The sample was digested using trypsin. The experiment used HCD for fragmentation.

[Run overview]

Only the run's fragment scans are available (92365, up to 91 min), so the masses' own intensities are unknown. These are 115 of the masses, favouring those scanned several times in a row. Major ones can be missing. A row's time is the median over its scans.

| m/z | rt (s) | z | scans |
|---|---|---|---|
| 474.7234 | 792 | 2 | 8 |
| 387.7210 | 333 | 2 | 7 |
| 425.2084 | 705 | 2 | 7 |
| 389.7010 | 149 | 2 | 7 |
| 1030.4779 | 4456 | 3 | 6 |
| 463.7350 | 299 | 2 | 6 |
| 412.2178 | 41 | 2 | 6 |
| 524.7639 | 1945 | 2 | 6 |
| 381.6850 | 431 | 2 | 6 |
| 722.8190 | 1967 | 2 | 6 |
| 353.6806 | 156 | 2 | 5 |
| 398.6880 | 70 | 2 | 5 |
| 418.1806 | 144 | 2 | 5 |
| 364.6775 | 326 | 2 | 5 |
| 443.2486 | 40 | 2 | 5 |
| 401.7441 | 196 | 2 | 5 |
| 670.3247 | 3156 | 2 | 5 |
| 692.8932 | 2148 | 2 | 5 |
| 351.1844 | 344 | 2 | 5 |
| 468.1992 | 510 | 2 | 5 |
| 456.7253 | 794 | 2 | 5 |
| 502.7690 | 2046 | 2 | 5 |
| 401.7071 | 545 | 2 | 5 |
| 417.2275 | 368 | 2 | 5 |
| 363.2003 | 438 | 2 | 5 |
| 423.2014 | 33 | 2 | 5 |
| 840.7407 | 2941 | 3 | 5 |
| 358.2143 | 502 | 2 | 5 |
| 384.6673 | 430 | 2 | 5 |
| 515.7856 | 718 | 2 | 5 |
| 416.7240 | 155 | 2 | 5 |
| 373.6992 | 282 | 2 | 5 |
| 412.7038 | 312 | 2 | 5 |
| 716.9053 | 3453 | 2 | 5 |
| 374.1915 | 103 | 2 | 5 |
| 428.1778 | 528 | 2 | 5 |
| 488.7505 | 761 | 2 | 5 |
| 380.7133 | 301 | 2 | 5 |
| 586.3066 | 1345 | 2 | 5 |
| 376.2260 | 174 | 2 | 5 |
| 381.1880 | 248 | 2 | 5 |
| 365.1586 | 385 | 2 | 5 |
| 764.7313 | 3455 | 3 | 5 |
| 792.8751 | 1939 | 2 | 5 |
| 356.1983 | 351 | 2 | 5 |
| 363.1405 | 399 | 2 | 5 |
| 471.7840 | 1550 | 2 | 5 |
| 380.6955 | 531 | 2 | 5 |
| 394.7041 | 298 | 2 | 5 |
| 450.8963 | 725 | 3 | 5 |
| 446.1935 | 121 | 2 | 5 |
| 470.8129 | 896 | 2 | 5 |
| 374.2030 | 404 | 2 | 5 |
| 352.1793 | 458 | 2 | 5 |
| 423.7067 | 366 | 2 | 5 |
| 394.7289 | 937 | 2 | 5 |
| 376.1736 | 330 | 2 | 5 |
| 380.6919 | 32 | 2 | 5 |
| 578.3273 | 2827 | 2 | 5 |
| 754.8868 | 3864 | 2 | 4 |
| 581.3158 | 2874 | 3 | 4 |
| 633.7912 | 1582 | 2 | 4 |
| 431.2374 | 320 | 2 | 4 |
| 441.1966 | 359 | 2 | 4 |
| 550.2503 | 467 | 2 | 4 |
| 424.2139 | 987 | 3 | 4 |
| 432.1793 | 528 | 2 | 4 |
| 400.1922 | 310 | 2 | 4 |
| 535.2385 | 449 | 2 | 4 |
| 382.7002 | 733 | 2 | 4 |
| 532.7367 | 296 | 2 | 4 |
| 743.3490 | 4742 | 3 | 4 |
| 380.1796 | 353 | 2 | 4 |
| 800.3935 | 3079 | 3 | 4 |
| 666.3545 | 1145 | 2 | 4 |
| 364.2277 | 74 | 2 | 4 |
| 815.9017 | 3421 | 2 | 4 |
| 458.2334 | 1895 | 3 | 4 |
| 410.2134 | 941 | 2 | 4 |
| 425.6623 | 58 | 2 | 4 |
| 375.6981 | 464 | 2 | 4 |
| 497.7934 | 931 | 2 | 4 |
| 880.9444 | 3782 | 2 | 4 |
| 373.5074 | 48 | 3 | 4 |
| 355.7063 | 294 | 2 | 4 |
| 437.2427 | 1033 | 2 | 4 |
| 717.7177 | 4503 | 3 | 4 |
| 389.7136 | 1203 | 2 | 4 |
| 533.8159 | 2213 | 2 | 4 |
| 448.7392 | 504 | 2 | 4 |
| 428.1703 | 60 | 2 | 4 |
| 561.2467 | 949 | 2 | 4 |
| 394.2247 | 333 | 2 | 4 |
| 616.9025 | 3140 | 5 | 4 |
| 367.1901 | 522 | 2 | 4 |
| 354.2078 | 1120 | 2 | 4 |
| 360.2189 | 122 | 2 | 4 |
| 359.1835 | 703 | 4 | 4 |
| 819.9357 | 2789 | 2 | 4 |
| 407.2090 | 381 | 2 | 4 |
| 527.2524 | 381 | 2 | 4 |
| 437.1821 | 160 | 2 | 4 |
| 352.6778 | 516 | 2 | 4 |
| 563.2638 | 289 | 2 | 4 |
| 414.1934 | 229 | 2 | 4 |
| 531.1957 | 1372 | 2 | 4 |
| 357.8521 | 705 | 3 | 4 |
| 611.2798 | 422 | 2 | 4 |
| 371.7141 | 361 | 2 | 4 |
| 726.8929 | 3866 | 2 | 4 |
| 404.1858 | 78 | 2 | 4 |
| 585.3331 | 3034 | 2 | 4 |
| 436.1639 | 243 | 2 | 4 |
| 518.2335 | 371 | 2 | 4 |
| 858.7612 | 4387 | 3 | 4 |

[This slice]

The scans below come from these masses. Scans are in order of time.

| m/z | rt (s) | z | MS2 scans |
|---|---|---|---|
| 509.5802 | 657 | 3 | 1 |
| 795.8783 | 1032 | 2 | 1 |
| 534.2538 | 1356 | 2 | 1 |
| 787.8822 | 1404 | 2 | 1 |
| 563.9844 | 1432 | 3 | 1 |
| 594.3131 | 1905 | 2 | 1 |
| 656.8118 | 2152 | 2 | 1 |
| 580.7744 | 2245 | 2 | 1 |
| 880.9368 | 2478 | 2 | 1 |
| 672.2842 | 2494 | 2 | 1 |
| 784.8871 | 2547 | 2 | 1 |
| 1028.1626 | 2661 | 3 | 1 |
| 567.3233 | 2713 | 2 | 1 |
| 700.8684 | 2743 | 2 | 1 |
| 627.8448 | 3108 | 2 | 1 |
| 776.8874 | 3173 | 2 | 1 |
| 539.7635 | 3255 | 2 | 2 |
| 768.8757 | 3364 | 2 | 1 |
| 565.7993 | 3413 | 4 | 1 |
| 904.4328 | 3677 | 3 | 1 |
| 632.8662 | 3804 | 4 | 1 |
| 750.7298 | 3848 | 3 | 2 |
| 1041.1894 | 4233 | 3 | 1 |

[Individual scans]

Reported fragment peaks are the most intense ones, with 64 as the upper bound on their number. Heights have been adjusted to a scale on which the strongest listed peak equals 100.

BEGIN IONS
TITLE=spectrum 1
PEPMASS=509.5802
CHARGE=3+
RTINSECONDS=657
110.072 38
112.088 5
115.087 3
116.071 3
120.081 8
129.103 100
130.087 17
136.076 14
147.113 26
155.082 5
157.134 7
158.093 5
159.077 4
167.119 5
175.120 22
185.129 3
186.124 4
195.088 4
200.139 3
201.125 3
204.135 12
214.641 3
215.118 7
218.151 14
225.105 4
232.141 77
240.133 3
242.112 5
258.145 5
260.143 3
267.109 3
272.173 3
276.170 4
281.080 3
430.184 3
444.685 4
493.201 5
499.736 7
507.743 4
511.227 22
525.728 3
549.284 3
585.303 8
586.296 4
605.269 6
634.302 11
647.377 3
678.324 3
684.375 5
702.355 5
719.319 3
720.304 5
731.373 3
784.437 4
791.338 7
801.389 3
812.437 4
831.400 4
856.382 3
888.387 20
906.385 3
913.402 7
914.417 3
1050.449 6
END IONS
Leading candidate: KMPGSLGHEEQDAK
Conf.: probable, 90%
Annotation:
- y1-H2O, 129.10
- Imm-H, 110.07
- y1, 147.11
- y1-NH3, 130.09
- y2, 218.15
- y12 2+, 634.30
- y8, 913.40
- PGS internal, 242.11
- GSL internal, 258.15
- y2-NH3, 201.13
- y6, 719.32
- y7, 856.38
- GSL-H2O internal, 240.13
- y2-H2O, 200.14
- b2, 260.14

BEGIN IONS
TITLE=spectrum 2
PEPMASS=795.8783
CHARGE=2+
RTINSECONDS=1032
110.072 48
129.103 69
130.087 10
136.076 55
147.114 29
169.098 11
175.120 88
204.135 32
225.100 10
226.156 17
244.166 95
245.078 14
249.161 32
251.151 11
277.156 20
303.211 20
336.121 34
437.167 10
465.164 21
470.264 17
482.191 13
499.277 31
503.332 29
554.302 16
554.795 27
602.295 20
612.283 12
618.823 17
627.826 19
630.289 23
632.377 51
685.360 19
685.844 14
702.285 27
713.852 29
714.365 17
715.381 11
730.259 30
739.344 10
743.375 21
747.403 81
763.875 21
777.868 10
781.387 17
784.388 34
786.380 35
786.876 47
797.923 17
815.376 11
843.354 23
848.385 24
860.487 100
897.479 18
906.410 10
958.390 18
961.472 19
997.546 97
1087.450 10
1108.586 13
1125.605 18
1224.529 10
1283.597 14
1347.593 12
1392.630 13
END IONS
Leading candidate: IYESHIGM(+15.99)SSPEPK
Conf.: confident, 99%
Annotation:
- y2, 244.17
- y1-H2O, 129.10
- Imm-Y, 136.08
- Imm-H, 110.07
- p-H2O 2+, 786.88
- y8-CH4SO, 784.39
- a2, 249.16
- y1, 147.11
- y8, 848.39
- b5, 630.29
- b6, 743.38
- a5, 602.30
- b2, 277.16
- y9, 961.47
- y2-H2O, 226.16
- y4, 470.26
- b12-CH4SO, 1283.60
- b12, 1347.59
- b5-H2O, 612.28
- a6, 715.38
- y1-NH3, 130.09
- y13 2+, 739.34

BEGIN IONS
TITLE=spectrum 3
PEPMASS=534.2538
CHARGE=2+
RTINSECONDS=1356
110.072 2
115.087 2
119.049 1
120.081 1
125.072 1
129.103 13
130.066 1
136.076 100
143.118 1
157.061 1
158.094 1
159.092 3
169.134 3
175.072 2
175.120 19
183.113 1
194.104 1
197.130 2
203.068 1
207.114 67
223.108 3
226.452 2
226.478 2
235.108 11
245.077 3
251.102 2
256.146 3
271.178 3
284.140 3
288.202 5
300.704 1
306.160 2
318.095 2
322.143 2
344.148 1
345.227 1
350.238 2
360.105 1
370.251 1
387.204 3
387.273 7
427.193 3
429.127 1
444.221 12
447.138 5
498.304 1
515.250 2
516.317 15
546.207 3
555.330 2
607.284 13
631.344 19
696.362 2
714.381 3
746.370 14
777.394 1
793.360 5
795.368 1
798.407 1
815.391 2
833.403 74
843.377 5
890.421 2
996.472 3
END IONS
Leading candidate: AYSDDEVIR
Conf.: probable, 90%
Annotation:
- Imm-Y, 136.08
- y7, 833.40
- a2, 207.11
- y1, 175.12
- y5, 631.34
- y4, 516.32
- y6, 746.37
- b2, 235.11
- y3, 387.27
- SDDE internal, 447.14
- y2, 288.20
- y2-NH3, 271.18
- y8, 996.47
- DE internal, 245.08
- YS-CO internal, 223.11
- SDD internal, 318.10
- y7-H2O, 815.39
- b3, 322.14
- SD-CO internal, 175.07
- YS internal, 251.10
- DEV internal, 344.15
- SD internal, 203.07
- DDE internal, 360.11
- y4-H2O, 498.30
- y1-NH3, 158.09

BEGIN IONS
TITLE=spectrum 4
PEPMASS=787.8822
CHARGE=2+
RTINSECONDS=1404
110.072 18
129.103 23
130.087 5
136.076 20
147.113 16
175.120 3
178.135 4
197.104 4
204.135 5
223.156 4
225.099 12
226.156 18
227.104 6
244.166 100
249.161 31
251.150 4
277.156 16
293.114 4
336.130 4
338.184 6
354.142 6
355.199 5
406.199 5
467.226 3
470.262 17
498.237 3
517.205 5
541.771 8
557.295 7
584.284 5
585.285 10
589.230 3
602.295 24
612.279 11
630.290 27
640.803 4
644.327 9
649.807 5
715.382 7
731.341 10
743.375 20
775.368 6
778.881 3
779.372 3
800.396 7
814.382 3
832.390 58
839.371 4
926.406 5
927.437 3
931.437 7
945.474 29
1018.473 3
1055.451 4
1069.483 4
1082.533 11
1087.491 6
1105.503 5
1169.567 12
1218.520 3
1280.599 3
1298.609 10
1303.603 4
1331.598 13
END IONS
Compared with scan 2, the neutral mass is about 15.99 Da lighter. Shared peaks include that scan's b2, b5, b6, y1, y2 and y4. Shifted by that mass, divided by the ion's charge: scan 2's b12 to 1331.60, y8 to 832.39, y9 to 945.47, y13 2+ to 731.34.
Leading candidate: IYESHIGMSSPEPK
Conf.: confident, 99%
Annotation:
- y2, 244.17
- y8, 832.39
- a2, 249.16
- y9, 945.47
- b5, 630.29
- a5, 602.30
- y1-H2O, 129.10
- b6, 743.38
- Imm-Y, 136.08
- Imm-H, 110.07
- y2-H2O, 226.16
- y4, 470.26
- b2, 277.16
- y1, 147.11
- b12, 1331.60
- y11, 1169.57
- SH internal, 225.10
- y10, 1082.53
- b5-H2O, 612.28
- y12, 1298.61
- y13 2+, 731.34
- y11 2+, 585.29
- y6, 644.33
- y10 2+, 541.77
- b7, 800.40
- a6, 715.38
- b8, 931.44
- y5, 557.30
- ESH internal, 354.14
- b10-H2O, 1087.49
- y7, 775.37
- PE internal, 227.10
- SHI internal, 338.18
- YESH internal, 517.21
- b3, 406.20
- y12 2+, 649.81
- y3-H2O, 355.20
- y1-NH3, 130.09
- b10, 1105.50
- HI internal, 251.15
- ESH-H2O internal, 336.13
- HI-CO internal, 223.16
- YE internal, 293.11
- a12, 1303.60
- SH-CO internal, 197.10
- y12-H2O 2+, 640.80
- ESHI internal, 467.23
- b9, 1018.47
- y8-H2O, 814.38
- p-H2O 2+, 778.88
- p-NH3 2+, 779.37
- y12-H2O, 1280.60

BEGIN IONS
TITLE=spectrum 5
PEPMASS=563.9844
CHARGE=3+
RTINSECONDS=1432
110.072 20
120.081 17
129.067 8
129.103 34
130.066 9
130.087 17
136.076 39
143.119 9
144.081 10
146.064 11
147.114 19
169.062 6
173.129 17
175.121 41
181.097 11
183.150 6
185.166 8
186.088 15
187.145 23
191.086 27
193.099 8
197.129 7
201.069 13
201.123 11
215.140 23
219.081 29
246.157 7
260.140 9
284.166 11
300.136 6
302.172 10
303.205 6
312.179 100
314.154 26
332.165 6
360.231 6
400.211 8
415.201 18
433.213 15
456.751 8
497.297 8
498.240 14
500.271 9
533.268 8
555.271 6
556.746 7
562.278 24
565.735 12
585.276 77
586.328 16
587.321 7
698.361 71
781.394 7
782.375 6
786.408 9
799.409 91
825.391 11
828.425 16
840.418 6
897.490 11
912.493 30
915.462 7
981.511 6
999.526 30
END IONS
Leading candidate: TTLLNHILTADHGKR
Conf.: probable, 85%
Annotation:
- y1, 175.12
- Imm-H, 110.07
- y8, 897.49
- y4, 497.30
- y3, 360.23

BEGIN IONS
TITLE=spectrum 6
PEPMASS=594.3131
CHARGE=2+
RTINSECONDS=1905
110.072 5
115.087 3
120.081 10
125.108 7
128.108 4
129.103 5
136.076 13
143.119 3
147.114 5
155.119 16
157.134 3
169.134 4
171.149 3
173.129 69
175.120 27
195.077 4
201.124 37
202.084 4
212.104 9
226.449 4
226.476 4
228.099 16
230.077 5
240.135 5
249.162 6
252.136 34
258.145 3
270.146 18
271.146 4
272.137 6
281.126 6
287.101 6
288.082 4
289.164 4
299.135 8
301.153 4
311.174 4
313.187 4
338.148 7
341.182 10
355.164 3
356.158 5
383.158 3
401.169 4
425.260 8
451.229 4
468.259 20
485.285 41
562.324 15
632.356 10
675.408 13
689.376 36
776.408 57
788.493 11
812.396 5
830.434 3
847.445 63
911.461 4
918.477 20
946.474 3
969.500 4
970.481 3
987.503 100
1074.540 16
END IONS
Leading candidate: not identified
Part of the spectrum fits: DNGLLLHIHR (2+), giving y1 175.12, b2 230.08, b3 287.10, y3 425.26, y4 562.32, y5 675.41, y6 788.49

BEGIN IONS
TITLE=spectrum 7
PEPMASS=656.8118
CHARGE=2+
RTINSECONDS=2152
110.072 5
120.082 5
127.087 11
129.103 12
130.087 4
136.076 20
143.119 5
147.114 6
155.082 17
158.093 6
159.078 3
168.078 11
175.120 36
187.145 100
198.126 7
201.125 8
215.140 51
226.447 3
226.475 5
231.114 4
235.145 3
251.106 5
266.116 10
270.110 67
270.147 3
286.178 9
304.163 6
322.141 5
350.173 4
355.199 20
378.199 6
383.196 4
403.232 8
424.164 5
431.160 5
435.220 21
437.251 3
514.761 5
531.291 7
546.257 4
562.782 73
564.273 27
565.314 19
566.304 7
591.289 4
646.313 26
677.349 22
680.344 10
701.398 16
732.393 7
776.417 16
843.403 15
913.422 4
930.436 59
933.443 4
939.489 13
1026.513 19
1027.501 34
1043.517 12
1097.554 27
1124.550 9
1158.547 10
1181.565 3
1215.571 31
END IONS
Leading candidate: PGDISYDQYVR
Conf.: confident, 99%
Annotation:
- b3, 270.11
- y7, 930.44
- y1, 175.12
- y10, 1215.57
- a4, 355.20
- Imm-Y, 136.08
- y4, 565.31
- b2, 155.08
- y6, 843.40
- y8, 1043.52
- a2, 127.09
- y9, 1158.55
- y5, 680.34
- y1-NH3, 158.09
- b4, 383.20
- y3, 437.25

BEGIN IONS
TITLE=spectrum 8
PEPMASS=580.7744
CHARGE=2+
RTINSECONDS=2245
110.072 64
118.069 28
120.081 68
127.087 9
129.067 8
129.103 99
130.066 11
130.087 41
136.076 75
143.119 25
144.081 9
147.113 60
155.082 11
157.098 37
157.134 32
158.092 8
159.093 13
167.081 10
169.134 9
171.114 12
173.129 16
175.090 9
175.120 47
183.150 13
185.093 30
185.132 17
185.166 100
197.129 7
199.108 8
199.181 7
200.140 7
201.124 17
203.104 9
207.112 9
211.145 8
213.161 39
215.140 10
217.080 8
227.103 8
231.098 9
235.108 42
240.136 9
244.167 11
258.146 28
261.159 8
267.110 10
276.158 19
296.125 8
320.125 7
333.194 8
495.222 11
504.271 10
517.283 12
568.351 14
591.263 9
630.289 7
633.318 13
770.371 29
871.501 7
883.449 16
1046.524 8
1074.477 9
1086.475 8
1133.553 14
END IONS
Leading candidate: no peptide assigned

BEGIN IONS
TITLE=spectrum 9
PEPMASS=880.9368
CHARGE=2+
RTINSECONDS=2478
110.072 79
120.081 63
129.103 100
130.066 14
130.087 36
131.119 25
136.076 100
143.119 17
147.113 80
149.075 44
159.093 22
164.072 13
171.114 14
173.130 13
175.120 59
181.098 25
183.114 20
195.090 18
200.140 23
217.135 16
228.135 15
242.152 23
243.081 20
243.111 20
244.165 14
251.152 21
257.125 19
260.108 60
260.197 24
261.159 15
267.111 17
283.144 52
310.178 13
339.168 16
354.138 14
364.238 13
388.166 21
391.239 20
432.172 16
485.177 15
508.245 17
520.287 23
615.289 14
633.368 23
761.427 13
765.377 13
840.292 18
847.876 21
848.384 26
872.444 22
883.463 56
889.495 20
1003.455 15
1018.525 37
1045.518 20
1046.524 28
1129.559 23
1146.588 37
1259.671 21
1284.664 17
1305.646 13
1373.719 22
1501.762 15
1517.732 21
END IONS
Leading candidate: MQQNLQEQQLEMLK
Conf.: confident, 99%
Annotation:
- y1-H2O, 129.10
- y1, 147.11
- b2, 260.11
- y9, 1146.59
- y8, 1018.53
- y1-NH3, 130.09
- y2, 260.20
- y9-NH3, 1129.56
- y5, 633.37
- y4, 520.29
- y11, 1373.72
- y10, 1259.67
- b3, 388.17
- y3, 391.24
- y7, 889.50
- b2-NH3, 243.08
- b4-NH3, 485.18
- y12, 1501.76
- b5, 615.29
- y6, 761.43

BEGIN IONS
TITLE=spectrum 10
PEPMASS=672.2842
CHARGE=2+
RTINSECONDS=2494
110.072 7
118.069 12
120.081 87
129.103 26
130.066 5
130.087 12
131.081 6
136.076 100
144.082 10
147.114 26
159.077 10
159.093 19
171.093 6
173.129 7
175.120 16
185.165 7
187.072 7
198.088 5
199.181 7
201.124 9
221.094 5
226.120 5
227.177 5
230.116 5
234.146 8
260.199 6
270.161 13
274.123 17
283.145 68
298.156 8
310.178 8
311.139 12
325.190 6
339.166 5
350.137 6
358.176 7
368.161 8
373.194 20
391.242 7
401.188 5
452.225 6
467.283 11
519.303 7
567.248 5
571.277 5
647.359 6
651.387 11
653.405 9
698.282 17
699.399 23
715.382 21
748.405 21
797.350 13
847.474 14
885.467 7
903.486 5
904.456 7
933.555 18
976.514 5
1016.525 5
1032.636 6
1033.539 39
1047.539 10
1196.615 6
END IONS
Leading candidate: ASSDWVMDSMSK
Conf.: probable, 90%
Annotation:
- y1, 147.11
- y1-H2O, 129.10
- Imm-W, 159.09
- y6, 698.28
- y7, 797.35
- y1-NH3, 130.09
- b2, 159.08
- y2, 234.15
- a2, 131.08
- y4, 452.23
- y5, 567.25
Probably mixed in: FYGEVTQQMLK (2+), giving y2 260.20, b2 311.14, b3 368.16, y3 391.24, y5 647.36, y6 748.41, y7 847.47, y8 976.51, y9 1033.54

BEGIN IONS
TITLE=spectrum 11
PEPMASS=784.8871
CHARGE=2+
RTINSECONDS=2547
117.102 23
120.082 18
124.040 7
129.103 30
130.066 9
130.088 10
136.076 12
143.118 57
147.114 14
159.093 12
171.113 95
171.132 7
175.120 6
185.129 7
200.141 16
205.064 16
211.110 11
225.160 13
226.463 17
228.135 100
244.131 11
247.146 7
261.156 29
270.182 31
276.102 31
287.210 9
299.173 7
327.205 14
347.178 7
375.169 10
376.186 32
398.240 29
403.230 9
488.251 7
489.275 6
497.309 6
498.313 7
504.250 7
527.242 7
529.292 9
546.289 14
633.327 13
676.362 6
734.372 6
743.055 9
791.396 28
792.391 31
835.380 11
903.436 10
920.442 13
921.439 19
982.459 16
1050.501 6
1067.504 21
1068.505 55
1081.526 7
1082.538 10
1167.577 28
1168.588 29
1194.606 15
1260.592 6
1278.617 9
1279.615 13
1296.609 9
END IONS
Leading candidate: GM(+15.99)AVLVFSTDEAANK
Conf.: confident, 99%
Annotation:
- b3, 276.10
- y1-H2O, 129.10
- y2, 261.16
- Imm-F, 120.08
- b2, 205.06
- y9, 982.46
- y11, 1194.61
- y1, 147.11
- y8, 835.38
- y2-NH3, 244.13
- y1-NH3, 130.09
- b4, 375.17
- y4, 403.23
- a4, 347.18
- b5, 488.25
- y10, 1081.53

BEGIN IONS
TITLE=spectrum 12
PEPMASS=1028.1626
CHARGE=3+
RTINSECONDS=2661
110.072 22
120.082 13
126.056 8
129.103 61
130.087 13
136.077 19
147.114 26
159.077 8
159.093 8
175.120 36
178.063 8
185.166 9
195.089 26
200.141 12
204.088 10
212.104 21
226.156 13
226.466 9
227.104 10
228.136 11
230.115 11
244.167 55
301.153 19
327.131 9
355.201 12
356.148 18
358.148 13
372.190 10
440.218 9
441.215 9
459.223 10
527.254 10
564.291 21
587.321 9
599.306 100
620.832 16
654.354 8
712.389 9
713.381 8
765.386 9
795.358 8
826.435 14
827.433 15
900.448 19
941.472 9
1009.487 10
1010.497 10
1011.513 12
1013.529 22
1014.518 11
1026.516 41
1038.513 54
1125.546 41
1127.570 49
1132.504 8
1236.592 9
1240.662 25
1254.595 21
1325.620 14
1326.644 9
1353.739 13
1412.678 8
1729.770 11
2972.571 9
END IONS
Leading candidate: ASAAASKPSEINIISDDSAESPDNLPEEPK
Conf.: confident, 99%
Annotation:
- y5, 599.31
- y1-H2O, 129.10
- y2, 244.17
- y9, 1038.51
- b12, 1127.57
- y10, 1125.55
- y1, 147.11
- b13, 1240.66
- b11, 1013.53
- b3-H2O, 212.10
- y11, 1254.60
- b12 2+, 564.29
- b4, 301.15
- b10, 900.45
- PEE internal, 356.15
- b13 2+, 620.83
- y7 13C, 827.43
- y7, 826.44
- y12, 1325.62
- y2-H2O, 226.16
- y1-NH3, 130.09
- b14, 1353.74
- IN-CO internal, 200.14
- y3-H2O, 355.20
- y16, 1729.77
- b3, 230.12
- IN internal, 228.14
- PE internal, 227.10
- b6, 459.22
- b5, 372.19
- PDNL internal, 440.22
- y6, 712.39
- b6-H2O, 441.22
- y11-H2O, 1236.59
- b7, 587.32
- PDN internal, 327.13
- y8, 941.47
- b2, 159.08
- PSEINI internal, 654.35
- y13, 1412.68

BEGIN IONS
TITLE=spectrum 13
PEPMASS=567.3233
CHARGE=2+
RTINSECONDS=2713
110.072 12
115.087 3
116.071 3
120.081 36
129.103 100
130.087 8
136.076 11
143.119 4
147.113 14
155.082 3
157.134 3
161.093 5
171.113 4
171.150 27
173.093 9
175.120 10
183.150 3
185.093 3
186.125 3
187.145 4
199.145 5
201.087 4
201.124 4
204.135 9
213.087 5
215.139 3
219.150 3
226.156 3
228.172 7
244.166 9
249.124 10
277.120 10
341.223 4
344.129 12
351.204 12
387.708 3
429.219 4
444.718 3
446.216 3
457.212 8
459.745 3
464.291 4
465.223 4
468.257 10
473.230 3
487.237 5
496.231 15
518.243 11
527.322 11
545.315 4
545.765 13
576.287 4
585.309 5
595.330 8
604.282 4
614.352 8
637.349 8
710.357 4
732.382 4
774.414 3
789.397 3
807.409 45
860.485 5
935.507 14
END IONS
Leading candidate: VVKPDMLFGK
Conf.: confident, 99%
Annotation:
- y1-H2O, 129.10
- y7, 807.41
- Imm-F, 120.08
- a2, 171.15
- y8, 935.51
- y1, 147.11
- y3, 351.20
- PDM internal, 344.13
- y8 2+, 468.26
- y2, 204.14
- PDML internal, 457.21
- y1-NH3, 130.09
- y5, 595.33
- b2, 199.15
- PDMLF internal, 604.28
- y6, 710.36
- y4, 464.29
- y2-H2O, 186.13
- y7-H2O, 789.40
- y8-NH3 2+, 459.75

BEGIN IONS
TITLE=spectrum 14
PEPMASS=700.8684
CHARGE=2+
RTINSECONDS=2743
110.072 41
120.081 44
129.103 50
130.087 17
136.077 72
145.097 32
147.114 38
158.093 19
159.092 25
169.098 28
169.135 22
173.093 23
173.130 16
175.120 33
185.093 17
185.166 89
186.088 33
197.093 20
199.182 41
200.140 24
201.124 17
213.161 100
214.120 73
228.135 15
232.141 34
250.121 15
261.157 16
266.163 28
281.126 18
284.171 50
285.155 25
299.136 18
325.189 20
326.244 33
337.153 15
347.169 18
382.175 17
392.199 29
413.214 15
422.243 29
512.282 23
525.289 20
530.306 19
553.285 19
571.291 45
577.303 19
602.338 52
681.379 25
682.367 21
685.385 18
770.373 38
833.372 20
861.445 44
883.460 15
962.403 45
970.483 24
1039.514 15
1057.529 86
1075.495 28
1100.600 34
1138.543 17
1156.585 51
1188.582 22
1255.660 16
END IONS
Leading candidate: LVLIEDDDLNNK
Conf.: confident, 99%
Annotation:
- b2, 213.16
- a2, 185.17
- y1-H2O, 129.10
- y8, 962.40
- y1, 147.11
- b3, 326.24
- y9, 1075.50
- y10, 1188.58
- y7, 833.37
- y1-NH3, 130.09
- y2, 261.16
Probably mixed in: VNANIGNSAVVSSIEEEVHK (3+), giving b2 214.12, y2 284.17, b3 285.16, b5 512.28, y6 770.37, y7 883.46, y8 970.48, y10 1156.59, y11 1255.66

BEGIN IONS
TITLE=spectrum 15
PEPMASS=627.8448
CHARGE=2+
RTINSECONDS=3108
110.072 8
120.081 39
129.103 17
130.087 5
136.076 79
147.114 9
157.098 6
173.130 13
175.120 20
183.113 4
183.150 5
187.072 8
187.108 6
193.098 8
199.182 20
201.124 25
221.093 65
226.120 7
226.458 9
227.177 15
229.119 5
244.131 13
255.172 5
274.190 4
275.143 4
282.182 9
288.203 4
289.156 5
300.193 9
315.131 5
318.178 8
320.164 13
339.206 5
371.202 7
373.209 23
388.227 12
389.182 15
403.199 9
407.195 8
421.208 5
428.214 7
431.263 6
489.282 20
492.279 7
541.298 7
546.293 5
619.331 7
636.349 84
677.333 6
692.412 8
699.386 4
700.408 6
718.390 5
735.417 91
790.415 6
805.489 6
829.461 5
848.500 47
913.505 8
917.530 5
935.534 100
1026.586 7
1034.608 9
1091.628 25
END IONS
Leading candidate: YGVSLVFTNVR
Conf.: confident, 99%
Annotation:
- y8, 935.53
- y6, 735.42
- y5, 636.35
- Imm-Y, 136.08
- b2, 221.09
- y7, 848.50
- Imm-F, 120.08
- SL internal, 201.12
- y10, 1091.63
- y1, 175.12
- y4, 489.28
- GV-CO internal, 129.10
- b4-H2O, 389.18
- SL-CO internal, 173.13
- GVS internal, 244.13
- b3, 320.16
- y3, 388.23
- VSL internal, 300.19
- VSL-H2O internal, 282.18
- y9, 1034.61
- a2, 193.10
- b4, 407.20
- p-NH3 2+, 619.33
- GVS-H2O internal, 226.12
- y3-NH3, 371.20
- GV internal, 157.10
- VS internal, 187.11
- y8-H2O, 917.53
- y6-NH3, 718.39
- SL-H2O internal, 183.11
- y2, 274.19

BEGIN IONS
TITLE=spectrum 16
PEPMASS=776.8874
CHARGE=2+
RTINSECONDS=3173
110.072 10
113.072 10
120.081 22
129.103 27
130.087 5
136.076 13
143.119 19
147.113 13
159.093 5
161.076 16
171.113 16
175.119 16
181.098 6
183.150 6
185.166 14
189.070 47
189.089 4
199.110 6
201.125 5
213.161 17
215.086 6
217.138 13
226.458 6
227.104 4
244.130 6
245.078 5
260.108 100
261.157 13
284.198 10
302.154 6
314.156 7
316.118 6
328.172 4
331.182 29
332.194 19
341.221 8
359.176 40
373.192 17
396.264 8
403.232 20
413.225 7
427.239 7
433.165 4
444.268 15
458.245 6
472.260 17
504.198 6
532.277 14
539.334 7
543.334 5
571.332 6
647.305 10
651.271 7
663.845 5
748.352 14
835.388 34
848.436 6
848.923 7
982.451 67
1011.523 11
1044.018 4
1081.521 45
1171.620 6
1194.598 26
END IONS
Against scan 11, the neutral mass is about 16.00 Da lighter. Recurring here: that scan's y1, y2, y4, y8, y9, y10 and y11. Shifted by that mass: that scan's b2 to 189.07, b3 to 260.11, b4 to 359.18, b5 to 472.26.
Leading candidate: GMAVLVFSTDEAANK
Conf.: confident, 99%
Annotation:
- b3, 260.11
- y9, 982.45
- b2, 189.07
- y10, 1081.52
- b4, 359.18
- y8, 835.39
- a4, 331.18
- y1-H2O, 129.10
- y11, 1194.60
- Imm-F, 120.08
- y4, 403.23
- y3, 332.19
- AV-CO internal, 143.12
- b5, 472.26
- VL internal, 213.16
- a2, 161.08
- AV internal, 171.11
- a5, 444.27
- VL-CO internal, 185.17
- y5, 532.28
- y7, 748.35
- y2, 261.16
- y1, 147.11
- y6, 647.31
- AVL internal, 284.20
- MAV internal, 302.15
- y2-NH3, 244.13
- b6, 571.33
- DEA internal, 316.12
- DE internal, 245.08
- y1-NH3, 130.09
- a6, 543.33
- ST internal, 189.09

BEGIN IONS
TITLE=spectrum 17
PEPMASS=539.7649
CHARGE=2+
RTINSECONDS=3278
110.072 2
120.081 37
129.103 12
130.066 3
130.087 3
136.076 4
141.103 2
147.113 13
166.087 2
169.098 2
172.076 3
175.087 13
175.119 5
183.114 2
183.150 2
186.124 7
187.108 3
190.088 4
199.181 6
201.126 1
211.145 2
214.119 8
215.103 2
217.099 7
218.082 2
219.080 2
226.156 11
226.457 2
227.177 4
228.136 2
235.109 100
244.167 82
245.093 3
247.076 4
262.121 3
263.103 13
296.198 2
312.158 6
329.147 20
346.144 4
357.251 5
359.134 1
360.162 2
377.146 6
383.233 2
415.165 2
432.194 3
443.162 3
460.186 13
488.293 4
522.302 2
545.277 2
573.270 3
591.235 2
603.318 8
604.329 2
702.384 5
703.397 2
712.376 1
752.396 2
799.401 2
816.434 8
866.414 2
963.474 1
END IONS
Leading candidate: DFNVDMIPK
Conf.: confident, 99%
Annotation:
- a2, 235.11
- y2, 244.17
- Imm-F, 120.08
- NVD internal, 329.15
- b2, 263.10
- y1, 147.11
- NVDM internal, 460.19
- y1-H2O, 129.10
- y2-H2O, 226.16
- y5, 603.32
- y7, 816.43
- NV internal, 214.12
- NV-CO internal, 186.12
- b3, 377.15
- y6, 702.38
- y3, 357.25
- DM internal, 247.08
- VDM internal, 346.14
- y4, 488.29
- y1-NH3, 130.09
- b2-H2O, 245.09
- FN internal, 262.12
- VD-CO internal, 187.11
- IP internal, 211.15
- DMI internal, 360.16
- VD internal, 215.10
- y7-NH3, 799.40
- DM-CO internal, 219.08
- IP-CO internal, 183.15
- b3-H2O, 359.13

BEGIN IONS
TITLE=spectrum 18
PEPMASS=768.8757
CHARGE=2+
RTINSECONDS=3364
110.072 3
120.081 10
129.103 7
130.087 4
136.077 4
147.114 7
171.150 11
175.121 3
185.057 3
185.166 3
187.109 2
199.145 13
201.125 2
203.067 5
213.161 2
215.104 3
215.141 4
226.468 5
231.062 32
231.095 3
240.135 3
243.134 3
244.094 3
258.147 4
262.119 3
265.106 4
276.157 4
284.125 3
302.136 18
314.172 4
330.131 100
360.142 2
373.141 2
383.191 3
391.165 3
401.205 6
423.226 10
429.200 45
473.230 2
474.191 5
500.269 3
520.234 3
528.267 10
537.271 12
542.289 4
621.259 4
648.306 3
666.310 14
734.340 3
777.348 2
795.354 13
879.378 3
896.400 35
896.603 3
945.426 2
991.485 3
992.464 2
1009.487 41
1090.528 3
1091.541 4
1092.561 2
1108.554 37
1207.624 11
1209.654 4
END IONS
Leading candidate: DDVVVLTEENFEK
Conf.: confident, 99%
Annotation:
- b3, 330.13
- b4, 429.20
- y8, 1009.49
- y9, 1108.55
- y7, 896.40
- b2, 231.06
- a3, 302.14
- y5, 666.31
- VV internal, 199.15
- y6, 795.35
- y4, 537.27
- VV-CO internal, 171.15
- y10, 1207.62
- b5, 528.27
- Imm-F, 120.08
- y3, 423.23
- y1, 147.11
- y1-H2O, 129.10
- a4, 401.21
- a2, 203.07
- y9-NH3, 1091.54
- y2, 276.16
- y2-H2O, 258.15
- DVV internal, 314.17
- y1-NH3, 130.09
- LT internal, 215.14
- NF internal, 262.12
- y7-NH3, 879.38
- VL-CO internal, 185.17
- y8-H2O, 991.49
- y5-H2O, 648.31
- DV internal, 215.10
- ENF internal, 391.17
- EN internal, 244.09
- TEE internal, 360.14
- y8-NH3, 992.46
- LTEE internal, 473.23
- y6-H2O, 777.35
- VL internal, 213.16
- DV-CO internal, 187.11

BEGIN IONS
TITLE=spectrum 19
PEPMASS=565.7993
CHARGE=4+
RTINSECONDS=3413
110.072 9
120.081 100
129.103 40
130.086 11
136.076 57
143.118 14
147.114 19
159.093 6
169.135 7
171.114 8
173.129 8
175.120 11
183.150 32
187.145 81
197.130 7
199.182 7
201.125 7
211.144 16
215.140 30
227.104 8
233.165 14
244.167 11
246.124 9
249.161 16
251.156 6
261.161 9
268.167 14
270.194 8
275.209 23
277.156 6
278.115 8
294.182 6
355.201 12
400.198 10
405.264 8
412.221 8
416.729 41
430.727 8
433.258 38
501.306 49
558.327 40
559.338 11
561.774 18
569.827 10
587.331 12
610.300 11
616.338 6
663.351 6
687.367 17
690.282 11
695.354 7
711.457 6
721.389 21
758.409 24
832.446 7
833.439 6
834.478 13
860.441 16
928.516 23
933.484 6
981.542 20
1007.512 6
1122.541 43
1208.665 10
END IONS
Leading candidate: RLYPGGS(-18.01)FFDPLGLAADPEKK
Conf.: probable, 85%
Annotation:
- Imm-F, 120.08
- Imm-Y, 136.08
- y4, 501.31
- b10, 1122.54
- y1-H2O, 129.10
- b3, 433.26
- PL-CO internal, 183.15
- y7, 758.41
- y2, 275.21
- y9, 928.52
- y1, 147.11
- b10 2+, 561.77
- y6, 687.37
- LY-CO internal, 249.16
- b8, 860.44
- PL internal, 211.14
- LG-CO internal, 143.12
- PLG internal, 268.17
- b5, 587.33
- PEK internal, 355.20
- b11 2+, 610.30
- a5, 559.34
- y1-NH3, 130.09
- y11 2+, 569.83
- b2, 270.19
- a3, 405.26
- b8 2+, 430.73
- LG internal, 171.11
- PE internal, 227.10
- a8, 832.45
- b13 2+, 695.35
- b9, 1007.51
- y5, 616.34
- y4 2+, 251.16
- LY internal, 277.16

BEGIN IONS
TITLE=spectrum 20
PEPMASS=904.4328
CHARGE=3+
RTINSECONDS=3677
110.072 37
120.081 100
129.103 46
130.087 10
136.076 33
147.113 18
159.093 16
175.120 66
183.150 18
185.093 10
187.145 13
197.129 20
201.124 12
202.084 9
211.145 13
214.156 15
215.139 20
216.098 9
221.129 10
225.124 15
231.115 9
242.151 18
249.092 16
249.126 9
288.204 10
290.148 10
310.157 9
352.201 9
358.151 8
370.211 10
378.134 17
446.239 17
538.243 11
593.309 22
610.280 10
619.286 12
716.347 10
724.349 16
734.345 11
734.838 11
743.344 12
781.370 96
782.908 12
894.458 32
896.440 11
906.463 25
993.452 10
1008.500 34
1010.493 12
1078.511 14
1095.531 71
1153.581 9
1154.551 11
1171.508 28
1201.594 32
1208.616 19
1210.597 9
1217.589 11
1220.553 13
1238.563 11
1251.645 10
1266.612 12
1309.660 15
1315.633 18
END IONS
Leading candidate: QLQPHEYNSGTFTLSNLGMFGVDR
Conf.: confident, 99%
Annotation:
- Imm-F, 120.08
- y7, 781.37
- y10, 1095.53
- y1, 175.12
- Imm-H, 110.07
- y9, 1008.50
- Imm-Y, 136.08
- y8, 894.46
- y5, 593.31
- TL-H2O internal, 197.13
- TL internal, 215.14
- y11, 1208.62
- b2, 242.15
- y4, 446.24
- y6, 724.35
- a2, 214.16
- y12, 1309.66
- b2-NH3, 225.12
- y10-NH3, 1078.51
- TL-CO internal, 187.15
- b13-H2O 2+, 743.34
- b11-H2O 2+, 619.29
- LS internal, 201.12
- b3, 370.21
- TF-CO internal, 221.13
- b8-NH3, 993.45
- y2, 290.15
- b6-NH3, 716.35
- NS internal, 202.08
- TF internal, 249.13
- TF-H2O internal, 231.12
- b3-H2O, 352.20

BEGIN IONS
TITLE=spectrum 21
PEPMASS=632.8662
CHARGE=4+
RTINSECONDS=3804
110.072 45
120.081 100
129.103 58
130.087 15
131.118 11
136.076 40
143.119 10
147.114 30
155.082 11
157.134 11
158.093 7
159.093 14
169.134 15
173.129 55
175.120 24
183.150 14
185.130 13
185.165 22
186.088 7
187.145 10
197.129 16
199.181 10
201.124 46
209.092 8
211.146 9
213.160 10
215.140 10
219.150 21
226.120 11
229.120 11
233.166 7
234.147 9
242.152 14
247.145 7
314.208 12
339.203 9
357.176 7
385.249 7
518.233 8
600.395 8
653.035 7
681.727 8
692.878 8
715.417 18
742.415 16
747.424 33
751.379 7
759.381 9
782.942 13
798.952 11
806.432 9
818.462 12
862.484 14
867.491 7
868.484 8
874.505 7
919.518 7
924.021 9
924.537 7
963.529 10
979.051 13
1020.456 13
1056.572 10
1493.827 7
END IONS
Leading candidate: SLLALQGPLAAPVLQHLTKDDLSK
Conf.: probable, 90%
Annotation:
- y1-H2O, 129.10
- a2, 173.13
- b2, 201.12
- Imm-H, 110.07
- y13 2+, 747.42
- y1, 147.11
- y20 3+, 715.42
- y1-NH3, 130.09
- y14 2+, 782.94
- b3, 314.21
- y15 2+, 818.46
- y9, 1056.57
- y7, 806.43
- y2, 234.15
- GPLA internal, 339.20
- b4, 385.25
- y8, 919.52
- y13, 1493.83

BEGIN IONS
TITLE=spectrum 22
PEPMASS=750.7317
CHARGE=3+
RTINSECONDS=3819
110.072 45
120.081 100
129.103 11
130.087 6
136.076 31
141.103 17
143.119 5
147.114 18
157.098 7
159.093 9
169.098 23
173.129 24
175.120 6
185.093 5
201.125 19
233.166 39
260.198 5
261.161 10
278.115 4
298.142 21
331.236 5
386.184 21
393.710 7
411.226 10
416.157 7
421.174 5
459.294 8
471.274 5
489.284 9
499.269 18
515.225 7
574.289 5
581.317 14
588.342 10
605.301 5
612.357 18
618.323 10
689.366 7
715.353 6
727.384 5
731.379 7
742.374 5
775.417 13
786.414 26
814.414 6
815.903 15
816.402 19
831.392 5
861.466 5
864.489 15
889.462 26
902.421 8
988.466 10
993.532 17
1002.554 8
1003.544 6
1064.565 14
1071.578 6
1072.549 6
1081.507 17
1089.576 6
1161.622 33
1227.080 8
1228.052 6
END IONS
Leading candidate: FTHILYNLSPAELYEQAIK
Conf.: confident, 99%
Annotation:
- Imm-F, 120.08
- Imm-H, 110.07
- y10, 1161.62
- Imm-Y, 136.08
- b7, 889.46
- LS-CO internal, 173.13
- PA internal, 169.10
- PAE internal, 298.14
- b3, 386.18
- LS internal, 201.13
- y1, 147.11
- b4, 499.27
- b5, 612.36
- PA-CO internal, 141.10
- y8, 993.53
- y7, 864.49
- y9, 1064.57
- y10 2+, 581.32
- b6, 775.42
- y1-H2O, 129.10
- y5, 588.34
- PAEL internal, 411.23
- y4, 459.29
- b8, 1002.55
- SP-CO internal, 157.10
- b9-H2O, 1071.58
- b9-NH3, 1072.55
- b9, 1089.58
- y1-NH3, 130.09
- y2, 260.20
- YEQ internal, 421.17
- a7, 861.47
- PAELY internal, 574.29
- SP internal, 185.09
- y3, 331.24
- a4, 471.27
- YN internal, 278.12

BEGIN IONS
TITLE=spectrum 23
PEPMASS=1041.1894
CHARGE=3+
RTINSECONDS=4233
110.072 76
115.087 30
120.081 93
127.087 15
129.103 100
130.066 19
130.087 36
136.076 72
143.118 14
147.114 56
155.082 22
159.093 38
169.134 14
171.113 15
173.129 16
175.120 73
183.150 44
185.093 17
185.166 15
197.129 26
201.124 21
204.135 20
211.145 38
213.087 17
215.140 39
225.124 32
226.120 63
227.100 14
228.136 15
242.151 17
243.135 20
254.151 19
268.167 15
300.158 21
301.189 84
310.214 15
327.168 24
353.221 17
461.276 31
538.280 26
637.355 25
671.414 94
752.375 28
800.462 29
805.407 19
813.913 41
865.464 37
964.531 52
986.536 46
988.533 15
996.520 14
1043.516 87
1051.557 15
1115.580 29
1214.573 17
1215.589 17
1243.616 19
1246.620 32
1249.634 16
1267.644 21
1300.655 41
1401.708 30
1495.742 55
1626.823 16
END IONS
Leading candidate: TWLHVDLVSSELDPQTGQEWEPISGAVK
Conf.: confident, 99%
Annotation:
- y1-H2O, 129.10
- y7, 671.41
- Imm-H, 110.07
- PQ internal, 226.12
- y1, 147.11
- b13, 1495.74
- b8, 964.53
- y9, 986.54
- PI-CO internal, 183.15
- y15 2+, 813.91
- y12, 1300.66
- EL-CO internal, 215.14
- PI internal, 211.15
- Imm-W, 159.09
- b7, 865.46
- y1-NH3, 130.09
- EL-H2O internal, 225.12
- y5, 461.28
- y13, 1401.71
- y8, 800.46
- y10, 1115.58
- b6, 752.38
- b4, 538.28
- b5, 637.36
- PQT internal, 327.17
- b11, 1267.64
- IS internal, 201.12
- EL internal, 243.14
- y15-NH3 2+, 805.41
- DP internal, 213.09
- DP-CO internal, 185.09
- b11-H2O, 1249.63
- y15, 1626.82
- IS-CO internal, 173.13
- AV internal, 171.11
- GAV internal, 228.14
- b9, 1051.56
- AV-CO internal, 143.12
Probably mixed in: GPLENLADHLADPVNNNAWSYATNFVPGK (3+), giving b2 155.08, y2 204.14, b3 268.17, y3 301.19, y9 996.52, b12 1246.62

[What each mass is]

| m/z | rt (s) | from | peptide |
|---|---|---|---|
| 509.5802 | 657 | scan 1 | KMPGSLGHEEQDAK |
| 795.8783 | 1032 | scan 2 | IYESHIGM(+15.99)SSPEPK |
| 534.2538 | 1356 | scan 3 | AYSDDEVIR |
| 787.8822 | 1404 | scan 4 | IYESHIGMSSPEPK |
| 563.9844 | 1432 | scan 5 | TTLLNHILTADHGKR |
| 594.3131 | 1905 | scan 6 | unknown |
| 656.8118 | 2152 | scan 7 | PGDISYDQYVR |
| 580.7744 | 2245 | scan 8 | unknown |
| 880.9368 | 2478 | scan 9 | MQQNLQEQQLEMLK |
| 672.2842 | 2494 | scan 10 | ASSDWVMDSMSK |
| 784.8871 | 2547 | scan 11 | GM(+15.99)AVLVFSTDEAANK |
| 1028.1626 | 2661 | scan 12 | ASAAASKPSEINIISDDSAESPDNLPEEPK |
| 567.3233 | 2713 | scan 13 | VVKPDMLFGK |
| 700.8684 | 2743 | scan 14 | LVLIEDDDLNNK |
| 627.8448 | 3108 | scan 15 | YGVSLVFTNVR |
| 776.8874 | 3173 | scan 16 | GMAVLVFSTDEAANK |
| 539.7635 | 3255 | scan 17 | DFNVDMIPK |
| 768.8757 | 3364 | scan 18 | DDVVVLTEENFEK |
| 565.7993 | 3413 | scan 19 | RLYPGGS(-18.01)FFDPLGLAADPEKK |
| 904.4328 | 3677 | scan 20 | QLQPHEYNSGTFTLSNLGMFGVDR |
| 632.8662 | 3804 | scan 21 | SLLALQGPLAAPVLQHLTKDDLSK |
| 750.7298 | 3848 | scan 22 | FTHILYNLSPAELYEQAIK |
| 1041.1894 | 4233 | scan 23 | TWLHVDLVSSELDPQTGQEWEPISGAVK |